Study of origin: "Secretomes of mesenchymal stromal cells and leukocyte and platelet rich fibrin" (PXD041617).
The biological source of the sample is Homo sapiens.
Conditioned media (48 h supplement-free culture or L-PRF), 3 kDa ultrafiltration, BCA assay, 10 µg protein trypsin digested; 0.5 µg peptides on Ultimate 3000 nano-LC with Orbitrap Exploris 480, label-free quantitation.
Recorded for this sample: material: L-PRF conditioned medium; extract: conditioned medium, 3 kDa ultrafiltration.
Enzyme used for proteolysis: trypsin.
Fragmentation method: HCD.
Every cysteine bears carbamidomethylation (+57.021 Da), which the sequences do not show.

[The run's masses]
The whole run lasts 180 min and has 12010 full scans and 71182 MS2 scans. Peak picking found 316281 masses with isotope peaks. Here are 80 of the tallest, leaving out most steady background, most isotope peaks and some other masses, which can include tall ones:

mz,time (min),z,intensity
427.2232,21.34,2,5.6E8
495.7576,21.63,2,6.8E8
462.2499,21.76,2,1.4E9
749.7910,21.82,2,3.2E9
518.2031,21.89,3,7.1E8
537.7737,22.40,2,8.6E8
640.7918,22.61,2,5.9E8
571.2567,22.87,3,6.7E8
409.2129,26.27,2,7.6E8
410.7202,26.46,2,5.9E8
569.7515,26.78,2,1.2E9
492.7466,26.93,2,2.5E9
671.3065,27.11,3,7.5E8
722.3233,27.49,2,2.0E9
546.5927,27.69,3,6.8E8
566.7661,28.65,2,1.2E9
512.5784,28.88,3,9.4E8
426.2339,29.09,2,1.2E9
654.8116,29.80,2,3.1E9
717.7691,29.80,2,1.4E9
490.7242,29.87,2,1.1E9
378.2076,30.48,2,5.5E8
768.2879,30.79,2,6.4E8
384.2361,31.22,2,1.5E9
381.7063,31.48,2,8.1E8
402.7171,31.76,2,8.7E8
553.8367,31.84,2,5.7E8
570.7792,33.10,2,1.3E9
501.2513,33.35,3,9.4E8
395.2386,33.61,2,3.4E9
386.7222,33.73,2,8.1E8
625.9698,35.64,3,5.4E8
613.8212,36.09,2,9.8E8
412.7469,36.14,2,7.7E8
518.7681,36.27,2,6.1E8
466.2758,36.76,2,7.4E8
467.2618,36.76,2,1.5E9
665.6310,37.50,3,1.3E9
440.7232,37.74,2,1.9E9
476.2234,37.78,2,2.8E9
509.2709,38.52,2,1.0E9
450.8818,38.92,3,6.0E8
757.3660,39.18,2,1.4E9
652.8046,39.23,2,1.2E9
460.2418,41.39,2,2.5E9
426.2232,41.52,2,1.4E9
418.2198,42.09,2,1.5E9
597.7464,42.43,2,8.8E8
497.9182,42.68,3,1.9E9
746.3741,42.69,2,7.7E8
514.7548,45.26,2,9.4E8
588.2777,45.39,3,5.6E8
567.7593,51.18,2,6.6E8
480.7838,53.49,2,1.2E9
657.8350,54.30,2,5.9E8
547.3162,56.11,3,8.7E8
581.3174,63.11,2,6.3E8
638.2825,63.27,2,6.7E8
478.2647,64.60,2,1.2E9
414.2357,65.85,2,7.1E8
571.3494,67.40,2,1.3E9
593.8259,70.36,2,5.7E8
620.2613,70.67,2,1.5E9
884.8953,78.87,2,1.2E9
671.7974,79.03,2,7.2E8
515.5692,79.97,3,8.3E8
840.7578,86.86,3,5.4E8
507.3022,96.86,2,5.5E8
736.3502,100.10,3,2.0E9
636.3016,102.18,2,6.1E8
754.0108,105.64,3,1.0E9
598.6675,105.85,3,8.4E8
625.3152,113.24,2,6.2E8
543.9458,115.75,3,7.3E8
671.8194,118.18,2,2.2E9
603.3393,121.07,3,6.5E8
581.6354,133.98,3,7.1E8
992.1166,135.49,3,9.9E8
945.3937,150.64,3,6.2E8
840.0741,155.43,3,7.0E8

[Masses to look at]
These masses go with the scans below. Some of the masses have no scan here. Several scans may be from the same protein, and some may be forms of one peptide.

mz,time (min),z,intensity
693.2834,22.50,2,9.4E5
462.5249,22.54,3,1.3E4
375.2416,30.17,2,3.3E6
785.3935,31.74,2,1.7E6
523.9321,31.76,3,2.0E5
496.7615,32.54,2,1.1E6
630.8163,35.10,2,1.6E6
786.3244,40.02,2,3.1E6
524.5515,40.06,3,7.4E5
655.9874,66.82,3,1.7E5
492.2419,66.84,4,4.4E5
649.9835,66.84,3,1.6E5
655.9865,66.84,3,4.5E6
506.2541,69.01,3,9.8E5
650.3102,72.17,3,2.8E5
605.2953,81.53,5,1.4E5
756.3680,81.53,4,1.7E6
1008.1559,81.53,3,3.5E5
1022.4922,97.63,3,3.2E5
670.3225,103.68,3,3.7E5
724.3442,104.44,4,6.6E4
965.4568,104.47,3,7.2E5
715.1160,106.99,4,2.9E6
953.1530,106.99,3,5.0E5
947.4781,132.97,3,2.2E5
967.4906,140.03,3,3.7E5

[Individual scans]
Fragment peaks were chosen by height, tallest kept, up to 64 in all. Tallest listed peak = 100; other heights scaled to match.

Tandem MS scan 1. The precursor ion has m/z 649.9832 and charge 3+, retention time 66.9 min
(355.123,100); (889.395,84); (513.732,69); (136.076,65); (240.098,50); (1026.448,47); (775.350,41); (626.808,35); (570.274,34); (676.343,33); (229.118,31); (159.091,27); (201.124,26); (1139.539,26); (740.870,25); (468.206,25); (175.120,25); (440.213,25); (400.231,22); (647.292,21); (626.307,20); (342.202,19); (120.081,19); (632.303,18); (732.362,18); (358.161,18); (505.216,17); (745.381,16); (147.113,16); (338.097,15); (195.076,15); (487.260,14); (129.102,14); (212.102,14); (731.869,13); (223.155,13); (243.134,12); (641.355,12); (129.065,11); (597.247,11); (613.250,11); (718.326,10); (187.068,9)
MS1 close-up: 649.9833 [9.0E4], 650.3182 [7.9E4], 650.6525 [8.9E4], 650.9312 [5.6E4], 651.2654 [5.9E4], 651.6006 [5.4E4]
Putative peptide: (pyro)-EQDLEVILHNGACSPGAR
Assignment confidence: more likely than not
From: von Willebrand factor (VWF, P04275), if the peptide is right
Annotated peaks:
mz,ion
175.120,y1
400.231,y4
487.260,y5
647.292,y6
718.326,y7
775.350,y8
889.395,y9
1026.448,y10
513.732,y10++
1139.539,y11
570.274,y11++
626.808,y12++
676.343,y13++
740.870,y14++
240.098,b2
355.123,b3
468.206,b4
597.247,b5
505.216,y10-NH3++
731.869,y14-H2O++
732.362,y14-NH3++
338.097,b3-NH3
212.102,a2
440.213,a4
129.065,GA internal
201.124,DL-CO internal
229.118,DL internal
243.134,LE internal
342.202,LEV internal
358.161,DLE internal

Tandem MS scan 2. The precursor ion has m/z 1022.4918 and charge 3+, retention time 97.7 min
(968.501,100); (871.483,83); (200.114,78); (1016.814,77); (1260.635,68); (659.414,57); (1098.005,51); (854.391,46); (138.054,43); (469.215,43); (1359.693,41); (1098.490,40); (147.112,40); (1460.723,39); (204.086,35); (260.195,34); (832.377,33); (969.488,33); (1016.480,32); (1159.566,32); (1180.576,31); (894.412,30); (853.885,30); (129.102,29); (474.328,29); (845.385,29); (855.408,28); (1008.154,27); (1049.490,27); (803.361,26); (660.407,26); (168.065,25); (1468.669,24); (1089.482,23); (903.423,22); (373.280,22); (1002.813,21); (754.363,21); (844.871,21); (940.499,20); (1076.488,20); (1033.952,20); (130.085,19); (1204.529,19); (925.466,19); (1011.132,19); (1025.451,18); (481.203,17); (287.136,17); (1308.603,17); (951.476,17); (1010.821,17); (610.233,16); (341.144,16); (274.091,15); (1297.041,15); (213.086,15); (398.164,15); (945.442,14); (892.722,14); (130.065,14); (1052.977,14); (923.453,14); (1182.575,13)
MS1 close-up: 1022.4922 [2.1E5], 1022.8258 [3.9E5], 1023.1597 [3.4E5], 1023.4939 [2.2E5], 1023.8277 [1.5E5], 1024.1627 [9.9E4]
Putative peptide: (carb)-RPGDVWTLPDQCHTVTCQPDGQTLLK
Assignment confidence: less likely
From: von Willebrand factor (VWF, P04275), if the peptide is right
Annotated peaks:
mz,ion
147.112,y1
260.195,y2
373.280,y3
474.328,y4
659.414,y6
871.483,y8
1159.566,y10
1260.635,y11
1359.693,y12
1460.723,y13
1049.490,y18++
200.114,b1
469.215,b4
754.363,b6
855.408,b7
968.501,b8
1180.576,b10
1468.669,b12
803.361,b13++
853.885,b14++
903.423,b15++
1033.952,b17++
1098.005,b18++
129.102,y1-H2O
130.085,y1-NH3
951.476,b8-NH3
844.871,b14-H2O++
845.385,b14-NH3++
894.412,b15-H2O++
945.442,b16-NH3++
1025.451,b17-NH3++
1089.482,b18-NH3++
940.499,a8
1016.480,precursor-H2O+++
1016.814,precursor-NH3+++
213.086,PD internal
287.136,GQT internal
341.144,PDQ internal
398.164,QPDG internal
854.391,b14++ isotope

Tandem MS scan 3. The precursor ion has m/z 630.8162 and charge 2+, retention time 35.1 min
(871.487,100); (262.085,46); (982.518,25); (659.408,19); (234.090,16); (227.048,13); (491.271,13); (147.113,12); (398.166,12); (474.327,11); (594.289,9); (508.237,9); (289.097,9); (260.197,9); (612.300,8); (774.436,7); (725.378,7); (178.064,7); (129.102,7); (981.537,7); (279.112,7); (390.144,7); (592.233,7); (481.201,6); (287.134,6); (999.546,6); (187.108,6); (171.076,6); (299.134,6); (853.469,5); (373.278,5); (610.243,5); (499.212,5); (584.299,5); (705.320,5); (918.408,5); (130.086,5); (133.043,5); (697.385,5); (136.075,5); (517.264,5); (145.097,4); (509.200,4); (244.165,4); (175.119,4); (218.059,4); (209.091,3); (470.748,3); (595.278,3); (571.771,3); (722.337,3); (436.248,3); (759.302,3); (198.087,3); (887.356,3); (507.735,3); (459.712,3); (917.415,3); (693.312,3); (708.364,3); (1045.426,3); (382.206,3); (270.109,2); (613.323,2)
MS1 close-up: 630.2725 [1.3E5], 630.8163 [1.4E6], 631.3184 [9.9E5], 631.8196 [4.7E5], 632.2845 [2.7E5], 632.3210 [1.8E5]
Putative peptide: TCQPDGQTLLK
Assignment confidence: almost certain
From: von Willebrand factor (VWF, P04275)
Annotated peaks:
mz,ion
147.113,y1
260.197,y2
373.278,y3
474.327,y4
659.408,y6
774.436,y7
871.487,y8
436.248,y8++
999.546,y9
262.085,b2
390.144,b3
129.102,y1-H2O
130.086,y1-NH3
853.469,y8-H2O
981.537,y9-H2O
982.518,y9-NH3
491.271,y9-H2O++
234.090,a2
270.109,PDG internal
287.134,GQT internal
289.097,CQ internal
398.166,QPDG internal
499.212,PDGQT internal
612.300,PDGQTL internal
133.043,C(cam) immonium

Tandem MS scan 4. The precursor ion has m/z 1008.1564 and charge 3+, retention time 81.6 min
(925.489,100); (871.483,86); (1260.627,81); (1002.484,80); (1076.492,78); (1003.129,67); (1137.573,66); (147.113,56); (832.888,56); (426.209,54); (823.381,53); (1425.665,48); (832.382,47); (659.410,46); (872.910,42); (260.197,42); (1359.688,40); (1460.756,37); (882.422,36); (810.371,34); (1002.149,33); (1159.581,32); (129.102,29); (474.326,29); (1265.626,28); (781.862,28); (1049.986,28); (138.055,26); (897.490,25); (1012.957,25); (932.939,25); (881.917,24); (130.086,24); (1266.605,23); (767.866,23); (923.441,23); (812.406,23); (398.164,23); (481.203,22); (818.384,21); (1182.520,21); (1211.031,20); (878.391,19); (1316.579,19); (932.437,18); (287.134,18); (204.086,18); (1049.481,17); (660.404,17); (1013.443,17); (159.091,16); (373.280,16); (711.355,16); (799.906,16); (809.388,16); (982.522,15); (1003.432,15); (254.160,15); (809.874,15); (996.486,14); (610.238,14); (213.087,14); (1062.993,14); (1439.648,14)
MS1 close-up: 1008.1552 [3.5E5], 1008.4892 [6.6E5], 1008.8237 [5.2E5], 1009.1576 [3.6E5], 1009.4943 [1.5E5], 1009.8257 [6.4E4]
Relative to scan 3, this peptide measures about 1761.83 Da heavier. Shared peaks include scan 3's y1, y2, y3, y4, y6 and y8.
Putative peptide: RPGDVWTLPDQCHTVTCQPDGQTLLK
Assignment confidence: almost certain
From: von Willebrand factor (VWF, P04275)
Annotated peaks:
mz,ion
147.113,y1
260.197,y2
373.280,y3
474.326,y4
659.410,y6
871.483,y8
1159.581,y10
1260.627,y11
1359.688,y12
1460.756,y13
1049.481,y18++
254.160,b2
426.209,b4
711.355,b6
812.406,b7
925.489,b8
1137.573,b10
1265.626,b11
1425.665,b12
781.862,b13++
832.382,b14++
881.917,b15++
932.437,b16++
1076.492,b18++
1182.520,b20++
1211.031,b21++
129.102,y1-H2O
130.086,y1-NH3
982.522,y9-NH3
823.381,b14-H2O++
872.910,b15-H2O++
923.441,b16-H2O++
1316.579,b23-H2O++
897.490,a8
1002.149,precursor-H2O+++
1002.484,precursor-NH3+++
213.087,PD internal
287.134,GQT internal
398.164,QPDG internal
159.091,W immonium
832.888,b14++ isotope
882.422,b15++ isotope
932.939,b16++ isotope
1049.986,y18++ isotope

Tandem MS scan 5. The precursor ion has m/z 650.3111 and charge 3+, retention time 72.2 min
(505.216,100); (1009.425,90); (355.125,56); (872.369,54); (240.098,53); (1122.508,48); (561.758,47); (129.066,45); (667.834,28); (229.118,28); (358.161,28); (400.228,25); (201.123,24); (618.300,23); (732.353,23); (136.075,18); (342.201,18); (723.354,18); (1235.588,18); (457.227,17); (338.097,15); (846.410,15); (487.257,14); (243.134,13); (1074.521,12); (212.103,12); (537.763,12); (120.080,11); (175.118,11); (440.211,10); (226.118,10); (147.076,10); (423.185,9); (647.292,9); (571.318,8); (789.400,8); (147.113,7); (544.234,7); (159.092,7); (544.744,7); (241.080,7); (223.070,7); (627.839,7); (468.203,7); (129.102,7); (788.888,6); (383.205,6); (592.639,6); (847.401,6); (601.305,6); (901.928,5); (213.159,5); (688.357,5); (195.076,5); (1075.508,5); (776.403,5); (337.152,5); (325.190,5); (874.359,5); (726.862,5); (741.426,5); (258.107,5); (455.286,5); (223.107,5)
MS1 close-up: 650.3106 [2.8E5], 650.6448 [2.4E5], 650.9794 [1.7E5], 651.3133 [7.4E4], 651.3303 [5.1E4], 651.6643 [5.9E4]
Putative peptide: EQDLEVILHN(-nh3)GACSPGAR
Assignment confidence: more likely than not
From: von Willebrand factor (VWF, P04275), if the peptide is right
Annotated peaks:
mz,ion
175.118,y1
400.228,y4
487.257,y5
647.292,y6
872.369,y9
1009.425,y10
505.216,y10++
1122.508,y11
561.758,y11++
1235.588,y12
618.300,y12++
667.834,y13++
732.353,y14++
846.410,y16++
258.107,b2
383.205,y4-NH3
723.354,y14-H2O++
901.928,y17-NH3++
240.098,b2-H2O
241.080,b2-NH3
355.125,b3-H2O
468.203,b4-H2O
129.066,GA internal
201.123,DL-CO internal
213.159,VI internal
226.118,PGA internal
229.118,DL internal
243.134,LE internal
342.201,LEV internal
358.161,DLE internal
455.286,LEVI internal
457.227,DLEV internal

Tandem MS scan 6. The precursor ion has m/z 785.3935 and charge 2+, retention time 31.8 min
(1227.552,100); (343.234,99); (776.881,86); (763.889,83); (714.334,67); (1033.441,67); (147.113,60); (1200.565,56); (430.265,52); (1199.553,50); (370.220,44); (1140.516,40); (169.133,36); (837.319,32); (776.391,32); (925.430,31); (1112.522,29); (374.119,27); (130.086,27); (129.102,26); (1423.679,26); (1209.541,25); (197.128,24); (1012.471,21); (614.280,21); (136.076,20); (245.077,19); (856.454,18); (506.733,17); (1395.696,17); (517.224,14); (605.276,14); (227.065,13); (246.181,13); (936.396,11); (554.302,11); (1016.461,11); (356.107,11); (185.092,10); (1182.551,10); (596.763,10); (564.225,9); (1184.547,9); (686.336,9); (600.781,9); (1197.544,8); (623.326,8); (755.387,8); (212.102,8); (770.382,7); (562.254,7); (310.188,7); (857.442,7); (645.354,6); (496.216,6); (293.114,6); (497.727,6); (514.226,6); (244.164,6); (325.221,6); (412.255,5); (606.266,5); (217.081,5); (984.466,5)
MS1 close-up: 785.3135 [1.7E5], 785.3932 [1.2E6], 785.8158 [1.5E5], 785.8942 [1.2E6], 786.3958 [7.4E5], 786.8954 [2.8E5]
Putative peptide: (carb)-GLRPSCPNSQSPVK
Assignment confidence: highly likely
From: von Willebrand factor (VWF, P04275)
Annotated peaks:
mz,ion
147.113,y1
246.181,y2
343.234,y3
430.265,y4
645.354,y6
856.454,y8
1200.565,y11
600.781,y11++
370.220,b3
554.302,b5
714.334,b6
925.430,b8
506.733,b9++
1140.516,b10
1227.552,b11
614.280,b11++
1423.679,b13
129.102,y1-H2O
130.086,y1-NH3
325.221,y3-H2O
412.255,y4-H2O
1182.551,y11-H2O
497.727,b9-H2O++
562.254,b10-NH3++
1209.541,b11-H2O
605.276,b11-H2O++
686.336,a6
1112.522,a10
1199.553,a11
776.391,precursor-H2O++
776.881,precursor-NH3++
169.133,PV-CO internal
185.092,PS internal
197.128,PV internal
212.102,PN internal
514.226,PNSQS internal

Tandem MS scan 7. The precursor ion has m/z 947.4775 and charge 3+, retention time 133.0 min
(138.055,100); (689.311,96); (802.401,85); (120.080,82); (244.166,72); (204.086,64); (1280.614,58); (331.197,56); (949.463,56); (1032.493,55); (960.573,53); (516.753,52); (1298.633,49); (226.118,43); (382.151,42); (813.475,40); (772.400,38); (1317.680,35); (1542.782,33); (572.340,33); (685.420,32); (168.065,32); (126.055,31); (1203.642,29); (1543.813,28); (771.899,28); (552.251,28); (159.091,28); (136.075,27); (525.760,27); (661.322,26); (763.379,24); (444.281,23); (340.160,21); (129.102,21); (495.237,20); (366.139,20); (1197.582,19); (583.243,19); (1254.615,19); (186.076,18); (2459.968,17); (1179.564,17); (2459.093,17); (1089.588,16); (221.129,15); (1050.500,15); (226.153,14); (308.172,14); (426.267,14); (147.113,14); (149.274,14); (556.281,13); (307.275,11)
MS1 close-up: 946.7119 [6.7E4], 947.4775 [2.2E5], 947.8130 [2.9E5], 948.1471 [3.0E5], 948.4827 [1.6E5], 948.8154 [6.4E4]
Putative peptide: FN(-nh3)HLGHIFTFTPQNNEFQLQLSPK
Assignment confidence: more likely than not
From: von Willebrand factor (VWF, P04275), if the peptide is right
Annotated peaks:
mz,ion
147.113,y1
244.166,y2
331.197,y3
444.281,y4
572.340,y5
685.420,y6
813.475,y7
1089.588,y9
1203.642,y10
1317.680,y11
1542.782,y13
771.899,y13++
382.151,b3
495.237,b4
552.251,b5
689.311,b6
802.401,b7
949.463,b8
1050.500,b9
525.760,b9++
1197.582,b10
1298.633,b11
129.102,y1-H2O
226.153,y2-H2O
426.267,y4-H2O
763.379,y13-NH3++
1032.493,b9-H2O
516.753,b9-H2O++
1179.564,b10-H2O
1280.614,b11-H2O
661.322,a6
226.118,PQ internal
308.172,HLG internal
340.160,PQN internal
583.243,PQNNE internal
120.080,F immonium
772.400,y13++ isotope

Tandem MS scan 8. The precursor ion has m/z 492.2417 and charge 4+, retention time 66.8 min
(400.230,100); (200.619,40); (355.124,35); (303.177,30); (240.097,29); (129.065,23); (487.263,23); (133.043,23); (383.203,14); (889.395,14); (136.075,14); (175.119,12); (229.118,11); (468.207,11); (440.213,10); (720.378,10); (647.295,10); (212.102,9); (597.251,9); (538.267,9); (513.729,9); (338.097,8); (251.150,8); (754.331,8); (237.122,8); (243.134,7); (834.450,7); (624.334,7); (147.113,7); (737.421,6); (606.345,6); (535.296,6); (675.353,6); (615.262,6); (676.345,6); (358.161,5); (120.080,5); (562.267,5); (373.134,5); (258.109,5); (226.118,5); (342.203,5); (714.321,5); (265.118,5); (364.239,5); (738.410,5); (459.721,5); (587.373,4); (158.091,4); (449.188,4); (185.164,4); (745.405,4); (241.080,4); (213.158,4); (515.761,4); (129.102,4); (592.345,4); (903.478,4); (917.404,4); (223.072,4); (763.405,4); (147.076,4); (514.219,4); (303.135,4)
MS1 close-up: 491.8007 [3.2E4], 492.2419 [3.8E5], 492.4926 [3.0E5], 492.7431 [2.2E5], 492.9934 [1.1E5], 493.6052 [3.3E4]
Putative peptide: EQDLEVILHNGACSPGAR
Assignment confidence: almost certain
From: von Willebrand factor (VWF, P04275)
Annotated peaks:
mz,ion
175.119,y1
303.177,y3
400.230,y4
200.619,y4++
487.263,y5
647.295,y6
889.395,y9
513.729,y10++
676.345,y13++
258.109,b2
373.134,b3
615.262,b5
158.091,y1-NH3
383.203,y4-NH3
240.097,b2-H2O
241.080,b2-NH3
355.124,b3-H2O
468.207,b4-H2O
597.251,b5-H2O
129.065,GA internal
185.164,VI-CO internal
213.158,VI internal
226.118,PGA internal
229.118,DL internal
243.134,LE internal
251.150,LH internal
342.203,LEV internal
358.161,DLE internal
133.043,C(cam) immonium

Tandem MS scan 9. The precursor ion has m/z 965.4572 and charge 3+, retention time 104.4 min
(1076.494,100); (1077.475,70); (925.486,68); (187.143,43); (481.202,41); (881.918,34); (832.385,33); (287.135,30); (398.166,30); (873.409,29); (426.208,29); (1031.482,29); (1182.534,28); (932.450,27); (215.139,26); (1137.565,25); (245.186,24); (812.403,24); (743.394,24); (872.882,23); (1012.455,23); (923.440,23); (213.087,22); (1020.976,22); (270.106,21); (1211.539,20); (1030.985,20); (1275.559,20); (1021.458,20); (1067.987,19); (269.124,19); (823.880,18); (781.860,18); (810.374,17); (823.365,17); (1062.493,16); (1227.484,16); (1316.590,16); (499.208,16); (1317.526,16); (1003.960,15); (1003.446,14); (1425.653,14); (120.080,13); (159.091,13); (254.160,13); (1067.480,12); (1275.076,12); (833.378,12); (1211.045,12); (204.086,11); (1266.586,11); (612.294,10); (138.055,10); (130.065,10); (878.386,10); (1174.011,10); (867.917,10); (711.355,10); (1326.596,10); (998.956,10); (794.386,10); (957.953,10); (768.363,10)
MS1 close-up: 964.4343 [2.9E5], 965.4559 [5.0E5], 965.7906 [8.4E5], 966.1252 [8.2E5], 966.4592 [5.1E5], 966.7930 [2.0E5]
Compared with scan 4, the neutral mass is about 128.10 Da lighter. The peaks in common include scan 4's b12, b13++, b14++, b15++, b16++, b18++, b20++ and b21++. Moved by the same mass: scan 4's y3 to 245.186 (y2 here), y8 to 743.394 (y7 here), y10 to 1031.482 (y9 here).
Putative peptide: RPGDVWTLPDQCHTVTCQPDGQTLL
Assignment confidence: almost certain
From: von Willebrand factor (VWF, P04275)
Annotated peaks:
mz,ion
245.186,y2
743.394,y7
1031.482,y9
254.160,b2
426.208,b4
711.355,b6
812.403,b7
925.486,b8
1137.565,b10
1425.653,b12
781.860,b13++
832.385,b14++
881.918,b15++
932.450,b16++
1012.455,b17++
1076.494,b18++
1182.534,b20++
1211.045,b21++
1275.076,b22++
794.386,b7-H2O
823.880,b14-NH3++
873.409,b15-NH3++
923.440,b16-H2O++
1003.446,b17-H2O++
1067.480,b18-H2O++
1174.011,b20-NH3++
1316.590,b23-H2O++
187.143,TL-CO internal
213.087,PD internal
215.139,TL internal
269.124,GQT-H2O internal
270.106,PGD internal
287.135,GQT internal
398.166,QPDG internal
612.294,PDGQTL internal
159.091,W immonium
1067.987,b18-H2O++ isotope
1211.539,b21++ isotope

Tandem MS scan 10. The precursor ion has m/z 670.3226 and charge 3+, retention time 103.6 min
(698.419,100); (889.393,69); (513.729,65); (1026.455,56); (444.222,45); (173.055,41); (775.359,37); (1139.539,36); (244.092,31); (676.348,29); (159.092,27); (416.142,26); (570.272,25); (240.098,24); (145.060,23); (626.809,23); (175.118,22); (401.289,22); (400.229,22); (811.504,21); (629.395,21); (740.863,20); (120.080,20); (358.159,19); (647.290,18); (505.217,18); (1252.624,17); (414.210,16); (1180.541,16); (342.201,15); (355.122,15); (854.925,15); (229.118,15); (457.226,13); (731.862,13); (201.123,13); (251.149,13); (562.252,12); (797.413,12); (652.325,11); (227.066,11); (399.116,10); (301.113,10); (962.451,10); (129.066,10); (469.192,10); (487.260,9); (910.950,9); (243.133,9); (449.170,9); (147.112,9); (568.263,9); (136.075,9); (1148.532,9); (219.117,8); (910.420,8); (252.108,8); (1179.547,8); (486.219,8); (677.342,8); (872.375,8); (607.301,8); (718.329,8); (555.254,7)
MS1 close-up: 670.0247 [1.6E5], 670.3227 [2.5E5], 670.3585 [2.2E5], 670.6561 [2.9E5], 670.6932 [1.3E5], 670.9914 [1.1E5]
Against scan 8, the neutral mass is about 43.01 Da heavier. The peaks in common include that scan's y1, y4, y5, y6, y9, y10++ and y13++. Shifted by that mass: that scan's b2 to 301.113, b3 to 416.142.
Putative peptide: (carb)-EQDLEVILHNGACSPGAR
Assignment confidence: highly likely
From: von Willebrand factor (VWF, P04275)
Annotated peaks:
mz,ion
175.118,y1
400.229,y4
487.260,y5
647.290,y6
718.329,y7
775.359,y8
889.393,y9
1026.455,y10
513.729,y10++
1139.539,y11
570.272,y11++
1252.624,y12
626.809,y12++
676.348,y13++
740.863,y14++
797.413,y15++
854.925,y16++
173.055,b1
301.113,b2
416.142,b3
872.375,y9-NH3
505.217,y10-NH3++
731.862,y14-H2O++
399.116,b3-NH3
145.060,a1
129.066,GA internal
201.123,DL-CO internal
229.118,DL internal
243.133,LE internal
244.092,QD internal
251.149,LH internal
252.108,HN internal
342.201,LEV internal
358.159,DLE internal
457.226,DLEV internal
486.219,QDLE internal

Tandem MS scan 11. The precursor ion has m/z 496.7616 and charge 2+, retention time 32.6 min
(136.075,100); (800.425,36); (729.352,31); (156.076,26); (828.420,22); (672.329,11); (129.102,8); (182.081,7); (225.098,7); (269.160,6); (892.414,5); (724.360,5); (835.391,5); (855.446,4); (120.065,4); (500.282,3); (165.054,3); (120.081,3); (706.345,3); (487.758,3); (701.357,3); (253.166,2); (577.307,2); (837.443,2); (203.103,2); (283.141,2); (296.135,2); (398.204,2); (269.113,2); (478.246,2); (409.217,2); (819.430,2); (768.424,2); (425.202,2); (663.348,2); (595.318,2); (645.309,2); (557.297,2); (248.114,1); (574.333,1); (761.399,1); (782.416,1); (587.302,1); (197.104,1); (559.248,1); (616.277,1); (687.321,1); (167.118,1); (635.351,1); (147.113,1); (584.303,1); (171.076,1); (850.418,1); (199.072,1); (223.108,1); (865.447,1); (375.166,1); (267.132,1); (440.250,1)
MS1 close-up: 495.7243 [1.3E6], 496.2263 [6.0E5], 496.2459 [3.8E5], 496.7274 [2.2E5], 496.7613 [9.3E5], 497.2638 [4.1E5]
Putative peptide: HSALSVELH
Assignment confidence: almost certain
From: von Willebrand factor (VWF, P04275)
Annotated peaks:
mz,ion
156.076,y1
269.160,y2
398.204,y3
584.303,y5
768.424,y7
225.098,b2
296.135,b3
409.217,b4
595.318,b6
724.360,b7
837.443,b8
577.307,b6-H2O
706.345,b7-H2O
819.430,b8-H2O
197.104,a2
487.758,precursor-H2O++

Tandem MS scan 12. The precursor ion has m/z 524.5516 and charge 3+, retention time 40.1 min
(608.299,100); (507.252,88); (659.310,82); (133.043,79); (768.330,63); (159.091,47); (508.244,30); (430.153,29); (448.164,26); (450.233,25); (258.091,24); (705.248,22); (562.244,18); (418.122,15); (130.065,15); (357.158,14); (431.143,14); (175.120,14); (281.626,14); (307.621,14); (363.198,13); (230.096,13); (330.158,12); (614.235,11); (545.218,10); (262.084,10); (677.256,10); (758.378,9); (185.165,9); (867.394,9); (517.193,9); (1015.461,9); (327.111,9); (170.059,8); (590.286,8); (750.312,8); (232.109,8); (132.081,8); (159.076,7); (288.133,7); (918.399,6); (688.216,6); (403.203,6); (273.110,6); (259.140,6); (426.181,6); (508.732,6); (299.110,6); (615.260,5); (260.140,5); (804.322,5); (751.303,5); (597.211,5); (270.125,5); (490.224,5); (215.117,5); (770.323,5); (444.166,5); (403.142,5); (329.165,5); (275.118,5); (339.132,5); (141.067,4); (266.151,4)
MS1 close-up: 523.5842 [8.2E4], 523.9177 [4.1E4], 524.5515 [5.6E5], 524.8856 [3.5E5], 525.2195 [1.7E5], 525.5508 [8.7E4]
Putative peptide: WTCPCVCTGSSTR
Assignment confidence: almost certain
From: von Willebrand factor (VWF, P04275)
Annotated peaks:
mz,ion
175.120,y1
363.198,y3
450.233,y4
507.252,y5
608.299,y6
768.330,y7
867.394,y8
288.133,b2
448.164,b3
545.218,b4
705.248,b5
804.322,b6
259.140,y2-NH3
490.224,y5-NH3
590.286,y6-H2O
751.303,y7-NH3
270.125,b2-H2O
430.153,b3-H2O
260.140,a2
677.256,a5
141.067,TG-H2O internal
159.076,TG internal
230.096,CP-CO internal
258.091,CP internal
262.084,TC internal
357.158,PCV internal
418.122,CPC internal
517.193,CPCV internal
133.043,C(cam) immonium
159.091,W immonium

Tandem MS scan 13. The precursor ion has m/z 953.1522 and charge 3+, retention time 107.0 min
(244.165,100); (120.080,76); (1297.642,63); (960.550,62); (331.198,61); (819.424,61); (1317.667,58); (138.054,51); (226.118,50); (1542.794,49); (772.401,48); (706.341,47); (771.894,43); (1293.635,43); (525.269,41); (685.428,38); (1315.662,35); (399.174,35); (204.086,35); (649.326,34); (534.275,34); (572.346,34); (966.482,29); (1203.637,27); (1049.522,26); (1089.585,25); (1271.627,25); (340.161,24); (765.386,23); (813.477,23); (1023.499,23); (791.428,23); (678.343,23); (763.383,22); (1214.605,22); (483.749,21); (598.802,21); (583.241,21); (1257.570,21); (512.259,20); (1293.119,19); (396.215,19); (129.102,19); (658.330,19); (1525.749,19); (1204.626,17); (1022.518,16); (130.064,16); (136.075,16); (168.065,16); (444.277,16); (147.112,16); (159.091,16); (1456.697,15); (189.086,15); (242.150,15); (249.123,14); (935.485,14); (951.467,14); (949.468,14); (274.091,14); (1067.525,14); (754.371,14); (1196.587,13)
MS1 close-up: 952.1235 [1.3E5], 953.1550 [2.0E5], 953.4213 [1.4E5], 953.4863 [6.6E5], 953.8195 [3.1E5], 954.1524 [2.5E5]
Putative peptide: FNHLGHIFTFTPQNNEFQLQLSPK
Assignment confidence: almost certain
From: von Willebrand factor (VWF, P04275)
Annotated peaks:
mz,ion
147.112,y1
244.165,y2
331.198,y3
444.277,y4
572.346,y5
685.428,y6
813.477,y7
960.550,y8
1089.585,y9
1203.637,y10
1317.667,y11
1542.794,y13
771.894,y13++
399.174,b3
512.259,b4
706.341,b6
819.424,b7
966.482,b8
483.749,b8++
1067.525,b9
534.275,b9++
1214.605,b10
1315.662,b11
658.330,b11++
949.468,b16++
129.102,y1-H2O
1525.749,y13-NH3
763.383,y13-NH3++
1049.522,b9-H2O
525.269,b9-H2O++
1196.587,b10-H2O
598.802,b10-H2O++
1297.642,b11-H2O
649.326,b11-H2O++
678.343,a6
791.428,a7
226.118,PQ internal
242.150,QL internal
249.123,FT internal
340.161,PQN internal
583.241,PQNNE internal
120.080,F immonium
772.401,y13++ isotope

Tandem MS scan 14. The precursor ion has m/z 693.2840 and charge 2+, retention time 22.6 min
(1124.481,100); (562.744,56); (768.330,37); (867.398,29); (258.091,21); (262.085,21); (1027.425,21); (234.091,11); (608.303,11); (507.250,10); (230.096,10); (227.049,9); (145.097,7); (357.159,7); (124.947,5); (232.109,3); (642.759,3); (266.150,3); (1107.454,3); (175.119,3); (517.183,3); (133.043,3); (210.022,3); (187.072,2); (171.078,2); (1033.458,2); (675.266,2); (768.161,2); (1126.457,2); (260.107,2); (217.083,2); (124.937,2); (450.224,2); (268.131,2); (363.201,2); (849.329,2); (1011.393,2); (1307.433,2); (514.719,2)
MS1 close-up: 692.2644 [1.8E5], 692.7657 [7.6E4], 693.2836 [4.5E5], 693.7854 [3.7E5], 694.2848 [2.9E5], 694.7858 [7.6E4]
Against scan 12, this peptide measures about 186.08 Da lighter. The peaks in common include that scan's y1, y3, y5, y6, y7 and y8. Shifted by that mass: scan 12's b3 to 262.085 (b2 here).
Putative peptide: TCPCVCTGSSTR
Assignment confidence: almost certain
From: von Willebrand factor (VWF, P04275)
Annotated peaks:
mz,ion
175.119,y1
363.201,y3
507.250,y5
608.303,y6
768.330,y7
867.398,y8
1027.425,y9
1124.481,y10
562.744,y10++
642.759,y11++
262.085,b2
1107.454,y10-NH3
234.091,a2
230.096,CP-CO internal
232.109,CV-CO internal
258.091,CP internal
260.107,CV internal
357.159,PCV internal
133.043,C(cam) immonium

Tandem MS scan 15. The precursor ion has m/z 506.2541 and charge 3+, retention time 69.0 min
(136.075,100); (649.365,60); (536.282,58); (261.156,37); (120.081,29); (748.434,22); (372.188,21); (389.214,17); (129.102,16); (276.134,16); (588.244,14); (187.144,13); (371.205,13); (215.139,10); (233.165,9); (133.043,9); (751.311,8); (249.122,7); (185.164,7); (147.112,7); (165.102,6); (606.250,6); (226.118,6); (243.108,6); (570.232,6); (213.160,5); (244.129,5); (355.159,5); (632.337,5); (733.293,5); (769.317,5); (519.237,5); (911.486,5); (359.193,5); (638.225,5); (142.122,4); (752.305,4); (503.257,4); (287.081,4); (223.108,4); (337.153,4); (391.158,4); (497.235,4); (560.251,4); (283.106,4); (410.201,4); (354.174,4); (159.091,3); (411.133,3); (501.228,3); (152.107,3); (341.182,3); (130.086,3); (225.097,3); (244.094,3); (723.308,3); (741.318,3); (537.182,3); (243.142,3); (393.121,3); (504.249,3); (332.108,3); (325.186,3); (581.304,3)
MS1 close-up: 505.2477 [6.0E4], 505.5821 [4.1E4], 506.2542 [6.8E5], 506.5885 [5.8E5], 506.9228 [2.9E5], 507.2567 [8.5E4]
Putative peptide: LTGSCSYVLFQNK
Assignment confidence: almost certain
From: von Willebrand factor (VWF, P04275)
Annotated peaks:
mz,ion
147.112,y1
261.156,y2
389.214,y3
536.282,y4
649.365,y5
325.186,y5++
748.434,y6
911.486,y7
215.139,b2
359.193,b4
606.250,b6
769.317,b7
129.102,y1-H2O
130.086,y1-NH3
244.129,y2-NH3
371.205,y3-H2O
372.188,y3-NH3
632.337,y5-NH3
341.182,b4-H2O
588.244,b6-H2O
751.311,b7-H2O
187.144,a2
741.318,a7
185.164,VL-CO internal
213.160,VL internal
243.108,QN internal
276.134,FQ internal
393.121,CSY-H2O internal
411.133,CSY internal
503.257,LFQN internal
120.081,F immonium
133.043,C(cam) immonium
136.075,Y immonium

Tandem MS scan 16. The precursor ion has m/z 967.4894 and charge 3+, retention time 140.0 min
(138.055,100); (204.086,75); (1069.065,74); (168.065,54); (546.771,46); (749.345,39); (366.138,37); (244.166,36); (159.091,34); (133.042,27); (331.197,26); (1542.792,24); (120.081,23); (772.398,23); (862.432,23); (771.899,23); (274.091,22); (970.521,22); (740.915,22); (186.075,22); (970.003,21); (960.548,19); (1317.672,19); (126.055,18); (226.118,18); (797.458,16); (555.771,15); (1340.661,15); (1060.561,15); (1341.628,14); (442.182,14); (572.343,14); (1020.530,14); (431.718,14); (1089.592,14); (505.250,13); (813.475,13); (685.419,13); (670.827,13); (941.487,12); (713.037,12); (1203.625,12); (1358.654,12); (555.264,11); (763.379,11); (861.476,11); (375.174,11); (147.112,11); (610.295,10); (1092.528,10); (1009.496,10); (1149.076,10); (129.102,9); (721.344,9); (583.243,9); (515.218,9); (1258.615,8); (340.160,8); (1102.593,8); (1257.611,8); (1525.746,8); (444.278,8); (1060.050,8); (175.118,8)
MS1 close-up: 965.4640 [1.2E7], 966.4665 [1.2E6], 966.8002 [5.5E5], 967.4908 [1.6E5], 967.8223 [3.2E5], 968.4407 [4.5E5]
Against scan 13, this peptide measures about 43.01 Da heavier. Shared peaks include scan 13's y6, y7, y8, y9, y10, y11, y13 and y13++. Moved by the same mass: that scan's b3 to 442.182, b4 to 555.264, b6 to 749.345, b7 to 862.432, b8 to 1009.496.
Putative peptide: (carb)-FNHLGHIFTFTPQNNEFQLQLSPK
Assignment confidence: more likely than not
From: von Willebrand factor (VWF, P04275), if the peptide is right
Annotated peaks:
mz,ion
147.112,y1
244.166,y2
331.197,y3
444.278,y4
572.343,y5
685.419,y6
813.475,y7
960.548,y8
1089.592,y9
1203.625,y10
1317.672,y11
1542.792,y13
771.899,y13++
442.182,b3
555.264,b4
749.345,b6
375.174,b6++
862.432,b7
431.718,b7++
1009.496,b8
505.250,b8++
555.771,b9++
1257.611,b10
1358.654,b11
129.102,y1-H2O
1525.746,y13-NH3
763.379,y13-NH3++
1092.528,b9-H2O
546.771,b9-H2O++
1340.661,b11-H2O
1341.628,b11-NH3
670.827,b11-H2O++
226.118,PQ internal
340.160,PQN internal
583.243,PQNNE internal
120.081,F immonium
772.398,y13++ isotope
1258.615,b10 isotope

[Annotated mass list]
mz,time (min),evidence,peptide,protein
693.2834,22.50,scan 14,TCPCVCTGSSTR,VWF
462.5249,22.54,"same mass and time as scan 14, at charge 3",TCPCVCTGSSTR,VWF
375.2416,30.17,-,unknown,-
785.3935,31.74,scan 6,(carb)-GLRPSCPNSQSPVK,VWF
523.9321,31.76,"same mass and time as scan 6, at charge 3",(carb)-GLRPSCPNSQSPVK,VWF
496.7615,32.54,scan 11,HSALSVELH,VWF
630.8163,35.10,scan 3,TCQPDGQTLLK,VWF
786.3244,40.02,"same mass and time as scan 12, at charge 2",WTCPCVCTGSSTR,VWF
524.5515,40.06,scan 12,WTCPCVCTGSSTR,VWF
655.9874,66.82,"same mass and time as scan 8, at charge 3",EQDLEVILHNGACSPGAR,VWF
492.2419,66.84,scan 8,EQDLEVILHNGACSPGAR,VWF
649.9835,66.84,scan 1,(pyro)-EQDLEVILHNGACSPGAR (uncertain),"VWF, if the peptide is right"
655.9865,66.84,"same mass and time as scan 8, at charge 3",EQDLEVILHNGACSPGAR,VWF
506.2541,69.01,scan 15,LTGSCSYVLFQNK,VWF
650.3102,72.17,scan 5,EQDLEVILHN(-nh3)GACSPGAR (uncertain),"VWF, if the peptide is right"
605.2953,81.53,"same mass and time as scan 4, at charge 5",RPGDVWTLPDQCHTVTCQPDGQTLLK,VWF
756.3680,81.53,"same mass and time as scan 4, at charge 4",RPGDVWTLPDQCHTVTCQPDGQTLLK,VWF
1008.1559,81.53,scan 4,RPGDVWTLPDQCHTVTCQPDGQTLLK,VWF
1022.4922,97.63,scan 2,(carb)-RPGDVWTLPDQCHTVTCQPDGQTLLK (only a guess),"VWF, if the peptide is right"
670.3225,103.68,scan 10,(carb)-EQDLEVILHNGACSPGAR,VWF
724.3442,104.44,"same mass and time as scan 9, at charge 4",RPGDVWTLPDQCHTVTCQPDGQTLL,VWF
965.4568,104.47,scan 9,RPGDVWTLPDQCHTVTCQPDGQTLL,VWF
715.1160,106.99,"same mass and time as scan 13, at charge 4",FNHLGHIFTFTPQNNEFQLQLSPK,VWF
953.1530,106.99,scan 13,FNHLGHIFTFTPQNNEFQLQLSPK,VWF
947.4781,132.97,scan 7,FN(-nh3)HLGHIFTFTPQNNEFQLQLSPK (uncertain),"VWF, if the peptide is right"
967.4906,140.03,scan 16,(carb)-FNHLGHIFTFTPQNNEFQLQLSPK (uncertain),"VWF, if the peptide is right"

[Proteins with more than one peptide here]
- Scans 3, 4, 6, 8, 9, 10, 11, 12, 13, 14 and 15: 10 peptides of von Willebrand factor (VWF, P04275). These scans cover residues 1888-1913, 1922-1935, 1944-1956, 1968-1998, 2009-2017 and 2052-2075 of its 2813 residues. Scans 1, 2, 5, 7 and 16 may belong here too.